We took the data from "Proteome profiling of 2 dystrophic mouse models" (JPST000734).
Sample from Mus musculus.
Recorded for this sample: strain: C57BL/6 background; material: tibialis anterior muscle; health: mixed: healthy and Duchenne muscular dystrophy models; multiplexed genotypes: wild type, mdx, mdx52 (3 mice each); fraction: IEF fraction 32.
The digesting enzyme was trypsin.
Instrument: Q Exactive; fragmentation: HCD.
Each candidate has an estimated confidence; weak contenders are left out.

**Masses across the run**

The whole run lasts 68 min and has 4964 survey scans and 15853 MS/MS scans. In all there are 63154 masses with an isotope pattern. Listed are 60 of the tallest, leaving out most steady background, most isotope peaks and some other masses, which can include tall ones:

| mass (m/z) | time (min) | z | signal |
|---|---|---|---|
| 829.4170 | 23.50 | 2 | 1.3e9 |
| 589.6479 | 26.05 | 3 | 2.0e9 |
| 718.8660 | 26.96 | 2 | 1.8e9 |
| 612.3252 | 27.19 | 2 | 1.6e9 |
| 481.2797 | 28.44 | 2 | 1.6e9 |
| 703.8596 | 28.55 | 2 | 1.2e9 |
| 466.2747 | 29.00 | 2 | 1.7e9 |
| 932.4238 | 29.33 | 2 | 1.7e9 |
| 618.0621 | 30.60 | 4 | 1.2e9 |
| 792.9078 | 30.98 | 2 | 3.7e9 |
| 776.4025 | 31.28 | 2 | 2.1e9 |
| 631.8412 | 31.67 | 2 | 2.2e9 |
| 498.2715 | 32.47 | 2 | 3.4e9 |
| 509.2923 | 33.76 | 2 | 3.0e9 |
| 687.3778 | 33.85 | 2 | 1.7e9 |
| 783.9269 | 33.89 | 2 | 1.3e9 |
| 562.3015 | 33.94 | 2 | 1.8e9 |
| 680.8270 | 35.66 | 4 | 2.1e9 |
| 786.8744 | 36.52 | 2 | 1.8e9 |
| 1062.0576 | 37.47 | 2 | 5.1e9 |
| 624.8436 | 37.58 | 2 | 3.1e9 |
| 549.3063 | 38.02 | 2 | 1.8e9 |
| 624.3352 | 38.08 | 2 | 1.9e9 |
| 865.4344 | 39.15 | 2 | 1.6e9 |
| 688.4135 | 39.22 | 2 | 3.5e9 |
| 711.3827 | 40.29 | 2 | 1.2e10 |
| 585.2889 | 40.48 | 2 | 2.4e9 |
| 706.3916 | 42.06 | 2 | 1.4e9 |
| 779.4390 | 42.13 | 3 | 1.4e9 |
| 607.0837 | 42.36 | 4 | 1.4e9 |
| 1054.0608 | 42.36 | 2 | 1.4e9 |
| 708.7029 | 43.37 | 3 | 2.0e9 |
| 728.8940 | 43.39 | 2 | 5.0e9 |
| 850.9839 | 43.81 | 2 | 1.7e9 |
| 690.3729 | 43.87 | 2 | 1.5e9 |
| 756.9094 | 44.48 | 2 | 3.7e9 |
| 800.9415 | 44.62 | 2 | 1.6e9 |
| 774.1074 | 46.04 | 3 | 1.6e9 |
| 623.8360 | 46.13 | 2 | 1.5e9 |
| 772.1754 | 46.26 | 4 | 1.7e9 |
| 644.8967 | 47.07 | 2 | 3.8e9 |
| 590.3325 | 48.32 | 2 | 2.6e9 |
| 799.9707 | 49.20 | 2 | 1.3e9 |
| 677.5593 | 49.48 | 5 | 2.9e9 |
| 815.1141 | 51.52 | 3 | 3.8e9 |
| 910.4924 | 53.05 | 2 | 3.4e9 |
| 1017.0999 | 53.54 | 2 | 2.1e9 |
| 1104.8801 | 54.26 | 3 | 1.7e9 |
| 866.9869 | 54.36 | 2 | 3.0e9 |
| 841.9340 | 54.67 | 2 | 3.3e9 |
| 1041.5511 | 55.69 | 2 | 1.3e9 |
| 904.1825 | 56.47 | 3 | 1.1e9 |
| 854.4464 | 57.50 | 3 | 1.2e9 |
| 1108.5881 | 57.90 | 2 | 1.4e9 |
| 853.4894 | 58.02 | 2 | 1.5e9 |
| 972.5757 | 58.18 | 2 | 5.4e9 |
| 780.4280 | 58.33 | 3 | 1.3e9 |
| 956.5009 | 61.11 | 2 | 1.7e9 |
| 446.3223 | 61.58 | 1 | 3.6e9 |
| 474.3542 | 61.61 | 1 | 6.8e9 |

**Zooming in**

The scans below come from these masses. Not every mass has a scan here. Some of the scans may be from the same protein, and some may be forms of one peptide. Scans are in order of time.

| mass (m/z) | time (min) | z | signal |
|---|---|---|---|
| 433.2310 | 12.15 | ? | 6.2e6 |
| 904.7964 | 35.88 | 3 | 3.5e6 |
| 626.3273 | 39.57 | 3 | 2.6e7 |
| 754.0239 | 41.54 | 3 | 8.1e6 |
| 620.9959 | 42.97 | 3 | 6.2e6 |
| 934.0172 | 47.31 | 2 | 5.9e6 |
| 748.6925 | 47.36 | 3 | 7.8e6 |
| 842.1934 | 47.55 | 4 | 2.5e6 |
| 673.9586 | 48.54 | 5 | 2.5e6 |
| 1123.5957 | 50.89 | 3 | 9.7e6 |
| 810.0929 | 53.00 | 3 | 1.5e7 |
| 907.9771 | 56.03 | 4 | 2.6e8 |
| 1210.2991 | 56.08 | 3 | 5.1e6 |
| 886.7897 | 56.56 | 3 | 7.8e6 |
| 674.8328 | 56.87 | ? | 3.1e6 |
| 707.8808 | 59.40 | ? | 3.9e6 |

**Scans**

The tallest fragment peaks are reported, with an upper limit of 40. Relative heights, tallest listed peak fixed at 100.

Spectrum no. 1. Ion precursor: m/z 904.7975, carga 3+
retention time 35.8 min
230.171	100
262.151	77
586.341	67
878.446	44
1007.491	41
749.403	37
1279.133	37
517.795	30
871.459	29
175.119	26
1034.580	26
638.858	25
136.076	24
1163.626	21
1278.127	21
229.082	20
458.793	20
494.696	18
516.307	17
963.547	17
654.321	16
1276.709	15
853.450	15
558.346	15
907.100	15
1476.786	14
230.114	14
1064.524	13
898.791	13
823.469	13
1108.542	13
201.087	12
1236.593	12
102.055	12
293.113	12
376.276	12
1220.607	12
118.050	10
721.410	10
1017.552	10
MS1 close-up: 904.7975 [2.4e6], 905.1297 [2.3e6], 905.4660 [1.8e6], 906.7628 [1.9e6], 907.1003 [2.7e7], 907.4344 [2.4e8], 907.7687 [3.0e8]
Candidate: [TMT6plex]-QK[Succinyl]YEETQAELEASQK[TMT6plex]ESR
Conf.: 90%
From: Myosin-4 (Myh4, Q5SX39)
Explained peaks: {"whole tag": 230.171, "y2": 262.151, "b2": 586.341, "b4": 878.446, "b5": 1007.491, "b3": 749.403, "y7++": 517.795, "y1": 175.119, "y7": 1034.580, "y9++": 638.858, "Y immonium": 136.076, "y8": 1163.626, "y6": 963.547, "b8++": 654.321, "y9": 1276.709, "y13++": 853.450, "a2": 558.346, "y11": 1476.786, "int TQ": 230.114, "p-H2O+++": 898.791, "b6": 1108.542, "int AE": 201.087, "b7": 1236.593, "E immonium": 102.055, "int YE": 293.113, "a3": 721.410, "y7-NH3": 1017.552}

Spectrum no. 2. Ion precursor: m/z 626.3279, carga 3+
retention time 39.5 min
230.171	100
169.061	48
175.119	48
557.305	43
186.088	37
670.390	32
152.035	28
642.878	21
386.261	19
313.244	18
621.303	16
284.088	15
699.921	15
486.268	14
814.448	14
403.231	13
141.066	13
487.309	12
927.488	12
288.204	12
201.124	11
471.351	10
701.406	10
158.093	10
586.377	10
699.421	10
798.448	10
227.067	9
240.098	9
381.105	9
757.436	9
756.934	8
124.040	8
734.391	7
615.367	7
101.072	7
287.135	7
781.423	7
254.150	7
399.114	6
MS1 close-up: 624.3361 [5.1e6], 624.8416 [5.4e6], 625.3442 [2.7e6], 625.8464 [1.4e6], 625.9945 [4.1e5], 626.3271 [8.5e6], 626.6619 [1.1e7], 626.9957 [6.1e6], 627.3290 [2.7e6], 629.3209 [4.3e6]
Candidate: GQDDLK[TMT6plex]EQLAM[Oxidation]VER
Conf.: 75%
From: Myosin-4 (Myh4, Q5SX39), if the peptide is right
Explained peaks: {"whole tag": 230.171, "b2-NH3": 169.061, "y1": 175.119, "y5-CH4SO": 557.305, "b2": 186.088, "y6-CH4SO": 670.390, "y5": 621.303, "b3-NH3": 284.088, "y4-CH4SO": 486.268, "y3": 403.231, "y8-CH4SO": 927.488, "int DDLK[TMT6plex]": 701.406, "a2": 158.093, "int DLK[TMT6plex]": 586.377, "y7-CH4SO": 798.448, "y6": 734.391, "int K[TMT6plex]EQ": 615.367, "Q immonium": 101.072, "y2-NH3": 287.135, "b4-NH3": 399.114}

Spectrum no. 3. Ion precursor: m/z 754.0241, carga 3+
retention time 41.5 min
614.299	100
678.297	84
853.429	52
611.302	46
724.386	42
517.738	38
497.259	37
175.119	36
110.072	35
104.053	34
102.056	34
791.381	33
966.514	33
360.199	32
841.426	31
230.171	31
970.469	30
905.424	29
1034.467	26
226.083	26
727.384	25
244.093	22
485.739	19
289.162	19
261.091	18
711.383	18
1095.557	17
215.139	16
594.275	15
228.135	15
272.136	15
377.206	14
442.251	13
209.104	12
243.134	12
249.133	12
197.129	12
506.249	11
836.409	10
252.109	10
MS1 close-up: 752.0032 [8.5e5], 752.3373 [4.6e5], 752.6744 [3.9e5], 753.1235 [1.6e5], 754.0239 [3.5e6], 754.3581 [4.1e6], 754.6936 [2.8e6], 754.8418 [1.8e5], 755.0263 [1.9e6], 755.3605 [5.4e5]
Candidate: [TMT6plex]-M[Oxidation]EGDLNEMEIQ[Deamidated]LNHANR
Conf.: 99%
From: Myosin-4 (Myh4, Q5SX39) (or a close relative)
Explained peaks: {"b4-CH4SO": 614.299, "b4": 678.297, "y7": 853.429, "y5": 611.302, "y6": 724.386, "y4": 497.259, "y1": 175.119, "H immonium": 110.072, "M immonium": 104.053, "E immonium": 102.056, "b5": 791.381, "y8": 966.514, "y3": 360.199, "b6-CH4SO": 841.426, "whole tag": 230.171, "b7-CH4SO": 970.469, "b6": 905.424, "b7": 1034.467, "int NE-H2O": 226.083, "b5-CH4SO": 727.384, "int NE": 244.093, "y2": 289.162, "int EM": 261.091, "y9": 1095.557, "int EI-CO": 215.139, "y5-NH3": 594.275, "int LN": 228.135, "y2-NH3": 272.136, "b1": 377.206, "b2-CH4SO": 442.251, "int HA": 209.104, "int EI": 243.134, "y4++": 249.133, "b2": 506.249, "y7-NH3": 836.409, "int NH": 252.109}

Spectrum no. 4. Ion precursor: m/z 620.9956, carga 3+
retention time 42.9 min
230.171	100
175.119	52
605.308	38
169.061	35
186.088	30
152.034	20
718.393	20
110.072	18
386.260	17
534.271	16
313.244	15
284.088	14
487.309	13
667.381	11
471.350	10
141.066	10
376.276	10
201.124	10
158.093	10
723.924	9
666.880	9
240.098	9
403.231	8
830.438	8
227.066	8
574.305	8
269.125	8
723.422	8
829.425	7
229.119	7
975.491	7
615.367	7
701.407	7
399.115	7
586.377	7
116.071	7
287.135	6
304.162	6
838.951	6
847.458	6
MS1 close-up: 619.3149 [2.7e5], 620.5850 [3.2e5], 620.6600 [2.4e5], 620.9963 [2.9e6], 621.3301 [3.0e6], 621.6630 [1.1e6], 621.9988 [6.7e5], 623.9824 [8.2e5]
Candidate: GQDDLK[TMT6plex]EQLAMVER
Conf.: 99%
From: Myosin-4 (Myh4, Q5SX39)
Explained peaks: {"whole tag": 230.171, "y1": 175.119, "y5": 605.308, "b2-NH3": 169.061, "b2": 186.088, "y6": 718.393, "y4": 534.271, "b3-NH3": 284.088, "int K[TMT6plex]E": 487.309, "y9++ M+1": 667.381, "int LK[TMT6plex]": 471.350, "int DL-CO": 201.124, "a2": 158.093, "y10++ M+1": 723.924, "y9++": 666.880, "y3": 403.231, "y10++": 723.422, "y7-NH3": 829.425, "int DL": 229.119, "y8": 975.491, "int K[TMT6plex]EQ": 615.367, "int DDLK[TMT6plex]": 701.407, "b4-NH3": 399.115, "int DLK[TMT6plex]": 586.377, "y2-NH3": 287.135, "y2": 304.162}

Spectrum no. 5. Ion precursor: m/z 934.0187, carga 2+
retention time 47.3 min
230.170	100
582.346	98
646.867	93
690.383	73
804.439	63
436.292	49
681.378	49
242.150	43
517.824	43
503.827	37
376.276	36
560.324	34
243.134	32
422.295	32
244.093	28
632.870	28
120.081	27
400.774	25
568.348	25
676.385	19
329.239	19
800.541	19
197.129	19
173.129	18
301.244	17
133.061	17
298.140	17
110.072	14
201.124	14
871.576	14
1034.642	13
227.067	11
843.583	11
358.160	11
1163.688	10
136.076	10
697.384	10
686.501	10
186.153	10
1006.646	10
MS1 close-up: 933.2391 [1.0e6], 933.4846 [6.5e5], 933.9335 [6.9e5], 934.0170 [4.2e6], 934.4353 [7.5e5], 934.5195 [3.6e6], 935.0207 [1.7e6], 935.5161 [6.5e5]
Candidate: [TMT6plex]-VK[TMT6plex]NAYEESLDQL
Conf.: 99%
From: Myosin-4 (Myh4, Q5SX39)
Explained peaks: {"whole tag": 230.170, "b6++": 582.346, "b7++": 646.867, "b8++": 690.383, "b10++": 804.439, "b8-H2O++": 681.378, "y2-H2O": 242.150, "y2-NH3": 243.134, "int DQ": 244.093, "b1": 329.239, "b3": 800.541, "int SL-CO": 173.129, "a1": 301.244, "int SL": 201.124, "b4": 871.576, "b5": 1034.642, "a4": 843.583, "y3-NH3": 358.160, "b6": 1163.688, "Y immonium": 136.076, "b2": 686.501, "a5": 1006.646}

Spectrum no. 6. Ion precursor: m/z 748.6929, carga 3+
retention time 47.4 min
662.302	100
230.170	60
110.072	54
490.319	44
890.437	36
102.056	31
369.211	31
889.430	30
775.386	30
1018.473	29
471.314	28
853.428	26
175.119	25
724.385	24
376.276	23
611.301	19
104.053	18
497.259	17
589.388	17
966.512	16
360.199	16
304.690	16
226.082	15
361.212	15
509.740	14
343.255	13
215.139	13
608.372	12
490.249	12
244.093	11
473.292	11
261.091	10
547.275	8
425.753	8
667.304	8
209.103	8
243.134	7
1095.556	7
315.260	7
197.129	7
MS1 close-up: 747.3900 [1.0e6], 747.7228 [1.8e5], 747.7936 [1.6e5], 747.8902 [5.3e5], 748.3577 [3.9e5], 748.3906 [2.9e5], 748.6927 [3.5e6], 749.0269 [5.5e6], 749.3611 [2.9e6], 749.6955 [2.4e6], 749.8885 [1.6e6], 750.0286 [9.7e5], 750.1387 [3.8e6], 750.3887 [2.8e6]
Compared with scan 3, the neutral mass is about 15.99 Da lighter. Recurring here: that scan's y1, y3, y4, y5, y6, y7, y8 and y9. Moved by the same mass: scan 3's b1 to 361.212, b2 to 490.249, b4 to 662.302, b5 to 775.386, b6 to 889.430.
Candidate: [TMT6plex]-MEGDLNEMEIQ[Deamidated]LNHANR
Conf.: 99%
From: Myosin-4 (Myh4, Q5SX39) (or a close relative)
Explained peaks: {"b4": 662.302, "whole tag": 230.170, "H immonium": 110.072, "E immonium": 102.056, "b6": 889.430, "b5": 775.386, "b7": 1018.473, "y7": 853.428, "y1": 175.119, "y6": 724.385, "y5": 611.301, "M immonium": 104.053, "y4": 497.259, "y8": 966.512, "y3": 360.199, "int NE-H2O": 226.082, "b1": 361.212, "int EI-CO": 215.139, "b2": 490.249, "int NE": 244.093, "int EM": 261.091, "b3": 547.275, "int HA": 209.103, "int EI": 243.134, "y9": 1095.556}

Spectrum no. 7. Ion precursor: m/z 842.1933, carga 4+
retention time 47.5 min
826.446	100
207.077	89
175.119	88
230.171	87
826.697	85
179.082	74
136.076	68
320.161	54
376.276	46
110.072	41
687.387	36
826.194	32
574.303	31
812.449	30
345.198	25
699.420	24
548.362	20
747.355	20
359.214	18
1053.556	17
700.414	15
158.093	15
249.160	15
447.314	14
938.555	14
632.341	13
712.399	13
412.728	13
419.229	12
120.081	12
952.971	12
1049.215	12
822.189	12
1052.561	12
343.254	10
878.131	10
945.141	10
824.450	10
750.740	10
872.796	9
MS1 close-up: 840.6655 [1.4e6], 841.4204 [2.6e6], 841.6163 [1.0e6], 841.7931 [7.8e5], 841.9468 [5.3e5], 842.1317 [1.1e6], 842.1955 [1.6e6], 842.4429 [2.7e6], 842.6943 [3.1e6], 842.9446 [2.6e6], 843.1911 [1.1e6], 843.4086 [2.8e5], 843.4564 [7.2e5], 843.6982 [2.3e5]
Candidate: [TMT6plex]-DTQLHLDDALRGQDD[Dehydrated]LK[TMT6plex]EQLAM[Oxidation]VER
Conf.: 10%
Other candidates: [TMT6plex]-DTQLHLDDALRGQD[Dehydrated]DLK[TMT6plex]EQLAM[Oxidation]VER (10%); [TMT6plex]-DTQLHLDD[Dehydrated]ALRGQDDLK[TMT6plex]EQLAM[Oxidation]VER (10%)
The doubt is over which residue is modified.
From: Myosin-4 (Myh4, Q5SX39), if the peptide is right
Explained peaks (top candidate): {"p-CH4SO++++ M+1": 826.446, "y1": 175.119, "whole tag": 230.171, "p-CH4SO++++ M+2": 826.697, "H immonium": 110.072, "b4": 687.387, "p-CH4SO++++": 826.194, "b3": 574.303, "b1": 345.198, "y1-NH3": 158.093, "b5++": 412.728, "b15++": 952.971, "b7": 1052.561, "b19+++": 878.131, "b5": 824.450}

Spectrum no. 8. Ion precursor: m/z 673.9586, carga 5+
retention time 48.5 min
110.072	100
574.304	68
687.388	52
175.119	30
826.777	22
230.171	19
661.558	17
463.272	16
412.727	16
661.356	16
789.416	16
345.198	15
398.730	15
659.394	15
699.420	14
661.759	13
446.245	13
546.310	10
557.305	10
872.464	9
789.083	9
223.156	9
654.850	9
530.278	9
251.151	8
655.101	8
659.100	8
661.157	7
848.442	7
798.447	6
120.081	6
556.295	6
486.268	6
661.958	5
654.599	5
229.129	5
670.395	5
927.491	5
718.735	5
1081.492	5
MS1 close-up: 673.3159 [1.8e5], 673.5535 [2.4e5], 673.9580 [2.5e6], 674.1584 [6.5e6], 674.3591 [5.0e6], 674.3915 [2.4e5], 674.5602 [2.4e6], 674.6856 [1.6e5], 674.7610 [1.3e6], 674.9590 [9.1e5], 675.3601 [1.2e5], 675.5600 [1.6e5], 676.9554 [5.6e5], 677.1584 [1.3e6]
Candidate: [TMT6plex]-DTQLHLDDALRGQDD[Dehydrated]LK[TMT6plex]EQLAM[Oxidation]VER
Conf.: 10%
Other candidates: [TMT6plex]-DTQLHLDDALRGQD[Dehydrated]DLK[TMT6plex]EQLAM[Oxidation]VER (10%); [TMT6plex]-DTQLHLDD[Dehydrated]ALRGQDDLK[TMT6plex]EQLAM[Oxidation]VER (10%); [TMT6plex]-DTQLHLD[Dehydrated]DALRGQDDLK[TMT6plex]EQLAM[Oxidation]VER (10%)
The doubt is over which residue is modified.
From: Myosin-4 (Myh4, Q5SX39), if the peptide is right
Explained peaks (top candidate): {"H immonium": 110.072, "b3": 574.304, "b4": 687.388, "y1": 175.119, "whole tag": 230.171, "p-CH4SO^5 M+2": 661.558, "b5++": 412.727, "p-CH4SO^5 M+1": 661.356, "b1": 345.198, "a4": 659.394, "p-CH4SO^5 M+3": 661.759, "b2": 446.245, "a3": 546.310, "y5-CH4SO": 557.305, "int LH-CO": 223.156, "int LH": 251.151, "p-CH4SO^5": 661.157, "y7-CH4SO": 798.447, "b3-H2O": 556.295, "y4-CH4SO": 486.268, "y8-CH4SO": 927.491}

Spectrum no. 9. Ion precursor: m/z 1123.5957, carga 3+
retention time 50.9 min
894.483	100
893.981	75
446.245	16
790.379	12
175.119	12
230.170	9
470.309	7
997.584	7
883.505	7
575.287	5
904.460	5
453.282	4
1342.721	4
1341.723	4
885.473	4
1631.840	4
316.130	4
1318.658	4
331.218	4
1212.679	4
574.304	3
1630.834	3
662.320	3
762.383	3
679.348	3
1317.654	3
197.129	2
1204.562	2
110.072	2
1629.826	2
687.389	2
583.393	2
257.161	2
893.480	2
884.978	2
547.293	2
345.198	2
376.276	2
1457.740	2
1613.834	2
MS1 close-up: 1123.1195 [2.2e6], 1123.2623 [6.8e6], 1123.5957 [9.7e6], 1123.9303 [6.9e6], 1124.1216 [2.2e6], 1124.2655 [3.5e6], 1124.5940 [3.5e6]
Candidate: [TMT6plex]-DTQLHLDDALRGQDDLK[TMT6plex]EQLAMVER picked at isotope +1
Conf.: 85%
From: Myosin-4 (Myh4, Q5SX39)
Explained peaks: {"y13-H2O++ M+2": 894.483, "y13-H2O++ M+1": 893.981, "b2": 446.245, "y1": 175.119, "whole tag": 230.170, "b8-H2O++": 575.287, "b14++": 904.460, "b3": 574.304, "H immonium": 110.072, "b4": 687.389, "y13-H2O++": 893.480, "b1": 345.198}

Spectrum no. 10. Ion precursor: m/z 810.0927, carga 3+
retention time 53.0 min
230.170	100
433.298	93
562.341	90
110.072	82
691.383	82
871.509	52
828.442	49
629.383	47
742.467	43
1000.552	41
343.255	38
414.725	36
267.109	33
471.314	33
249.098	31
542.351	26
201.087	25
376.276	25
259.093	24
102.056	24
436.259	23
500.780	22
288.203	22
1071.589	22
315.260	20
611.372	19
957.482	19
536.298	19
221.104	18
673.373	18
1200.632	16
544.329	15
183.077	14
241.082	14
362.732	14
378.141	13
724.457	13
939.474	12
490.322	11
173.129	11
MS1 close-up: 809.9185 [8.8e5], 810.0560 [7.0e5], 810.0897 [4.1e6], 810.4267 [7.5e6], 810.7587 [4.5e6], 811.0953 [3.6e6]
Candidate: [TMT6plex]-LQASLEEAEASLEHEEGK[TMT6plex]
Conf.: 99%
From: Myosin-4 (Myh4, Q5SX39)
Explained peaks: {"whole tag": 230.170, "y2": 433.298, "y3": 562.341, "H immonium": 110.072, "y4": 691.383, "b6": 871.509, "y5": 828.442, "b4": 629.383, "b5": 742.467, "b7": 1000.552, "b1": 343.255, "y5++": 414.725, "int EH": 267.109, "b2": 471.314, "int EH-H2O": 249.098, "b3": 542.351, "int EA": 201.087, "y1": 376.276, "int EE": 259.093, "E immonium": 102.056, "b8": 1071.589, "a1": 315.260, "b4-H2O": 611.372, "y6": 957.482, "y4-H2O": 673.373, "b9": 1200.632, "y3-H2O": 544.329, "int EA-H2O": 183.077, "int EE-H2O": 241.082, "b5-H2O": 724.457, "y6-H2O": 939.474}

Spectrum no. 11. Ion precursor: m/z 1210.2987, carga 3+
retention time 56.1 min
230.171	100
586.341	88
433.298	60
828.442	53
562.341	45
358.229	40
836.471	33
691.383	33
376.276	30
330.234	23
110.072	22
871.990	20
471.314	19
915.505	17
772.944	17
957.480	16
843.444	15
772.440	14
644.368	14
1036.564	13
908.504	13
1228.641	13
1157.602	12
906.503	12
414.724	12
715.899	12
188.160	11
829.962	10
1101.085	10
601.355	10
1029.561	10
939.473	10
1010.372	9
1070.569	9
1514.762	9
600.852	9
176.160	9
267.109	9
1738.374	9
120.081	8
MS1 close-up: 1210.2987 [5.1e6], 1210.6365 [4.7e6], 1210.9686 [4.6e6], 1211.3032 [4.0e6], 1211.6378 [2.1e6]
Against scan 10, the neutral mass is about 1200.62 Da heavier. Shared peaks include that scan's y1, y2, y3, y4, y5, y5++ and y6.
Candidate: [TMT6plex]-QIDQEK[TMT6plex]SE[Methyl]LQASLEEAEASLEHEEGK[TMT6plex]
Conf.: 90%
From: Myosin-4 (Myh4, Q5SX39)
Explained peaks: {"whole tag": 230.171, "b3": 586.341, "y2": 433.298, "y5": 828.442, "y3": 562.341, "b1": 358.229, "b10++": 836.471, "y4": 691.383, "y1": 376.276, "a1": 330.234, "H immonium": 110.072, "b11++": 871.990, "b2": 471.314, "b12++": 915.505, "b9++ M+1": 772.944, "y6": 957.480, "b5": 843.444, "b9++": 772.440, "b7++": 644.368, "b14++": 1036.564, "y9": 1228.641, "y8": 1157.602, "b12-H2O++": 906.503, "y5++": 414.724, "b8++": 715.899, "b15++": 1101.085, "b6++ M+1": 601.355, "y6-H2O": 939.473, "y7": 1070.569, "b6++": 600.852, "int EH": 267.109}

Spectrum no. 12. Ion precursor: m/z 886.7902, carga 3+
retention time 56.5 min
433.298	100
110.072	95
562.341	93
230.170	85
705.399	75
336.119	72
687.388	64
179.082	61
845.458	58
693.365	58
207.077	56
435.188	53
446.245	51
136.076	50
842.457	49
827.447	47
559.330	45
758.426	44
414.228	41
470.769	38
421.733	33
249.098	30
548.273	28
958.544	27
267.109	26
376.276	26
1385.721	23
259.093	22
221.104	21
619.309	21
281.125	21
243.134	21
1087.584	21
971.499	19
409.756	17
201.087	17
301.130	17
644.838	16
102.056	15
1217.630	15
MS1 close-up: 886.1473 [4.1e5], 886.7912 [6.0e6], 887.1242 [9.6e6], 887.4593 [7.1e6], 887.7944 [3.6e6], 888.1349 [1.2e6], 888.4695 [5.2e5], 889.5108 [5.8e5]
Compared with scan 11, the neutral mass is about 970.53 Da lighter. The peaks in common include that scan's y1, y2 and y3.
Candidate: [TMT6plex]-SELQASLEEAEASLEHE[Methyl]EGK[TMT6plex]
Conf.: 90%
From: Myosin-4 (Myh4, Q5SX39)
Explained peaks: {"y2": 433.298, "H immonium": 110.072, "y3": 562.341, "whole tag": 230.170, "y4": 705.399, "b4": 687.388, "b6": 845.458, "b2": 446.245, "y5": 842.457, "b6-H2O": 827.447, "b3": 559.330, "b5": 758.426, "y5++": 421.733, "int EH-H2O": 249.098, "b7": 958.544, "int EH": 267.109, "y1": 376.276, "int EE": 259.093, "int HE[Methyl]": 281.125, "int EL": 243.134, "b8": 1087.584, "y6": 971.499, "int EA": 201.087, "E immonium": 102.056}

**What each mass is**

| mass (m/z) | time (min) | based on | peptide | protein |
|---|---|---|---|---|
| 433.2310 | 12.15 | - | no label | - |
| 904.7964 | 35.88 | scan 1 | [TMT6plex]-QK[Succinyl]YEETQAELEASQK[TMT6plex]ESR | Myh4 |
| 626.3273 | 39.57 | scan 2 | GQDDLK[TMT6plex]EQLAM[Oxidation]VER (uncertain) | Myh4, if the peptide is right |
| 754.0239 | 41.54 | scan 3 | [TMT6plex]-M[Oxidation]EGDLNEMEIQ[Deamidated]LNHANR | Myh4 (or a close relative) |
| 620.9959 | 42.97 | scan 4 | GQDDLK[TMT6plex]EQLAMVER | Myh4 |
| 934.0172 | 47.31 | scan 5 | [TMT6plex]-VK[TMT6plex]NAYEESLDQL | Myh4 |
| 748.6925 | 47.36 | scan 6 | [TMT6plex]-MEGDLNEMEIQ[Deamidated]LNHANR | Myh4 (or a close relative) |
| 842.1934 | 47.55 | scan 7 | [TMT6plex]-DTQLHLDDALRGQDD[Dehydrated]LK[TMT6plex]EQLAM[Oxidation]VER (only a guess) | Myh4, if the peptide is right |
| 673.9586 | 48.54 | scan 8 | [TMT6plex]-DTQLHLDDALRGQDD[Dehydrated]LK[TMT6plex]EQLAM[Oxidation]VER (only a guess) | Myh4, if the peptide is right |
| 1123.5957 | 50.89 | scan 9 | [TMT6plex]-DTQLHLDDALRGQDDLK[TMT6plex]EQLAMVER picked at isotope +1 | Myh4 |
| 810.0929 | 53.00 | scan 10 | [TMT6plex]-LQASLEEAEASLEHEEGK[TMT6plex] | Myh4 |
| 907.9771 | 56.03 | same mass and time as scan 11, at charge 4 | [TMT6plex]-QIDQEK[TMT6plex]SE[Methyl]LQASLEEAEASLEHEEGK[TMT6plex] | Myh4 |
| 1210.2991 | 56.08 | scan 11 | [TMT6plex]-QIDQEK[TMT6plex]SE[Methyl]LQASLEEAEASLEHEEGK[TMT6plex] | Myh4 |
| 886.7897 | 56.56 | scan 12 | [TMT6plex]-SELQASLEEAEASLEHE[Methyl]EGK[TMT6plex] | Myh4 |
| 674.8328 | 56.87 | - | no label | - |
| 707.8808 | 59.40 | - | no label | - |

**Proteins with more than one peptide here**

- Scans 1, 3, 4, 5, 6, 9, 10, 11 and 12: 8 peptides of Myosin-4 (Myh4, Q5SX39). These scans cover residues 1462-1479, 1488-1499, 1536-1561, 1622-1638 and 1656-1680 of its 1939 residues. 1 of the peptides could also come from a close relative. Scans 2, 7 and 8 may belong here too.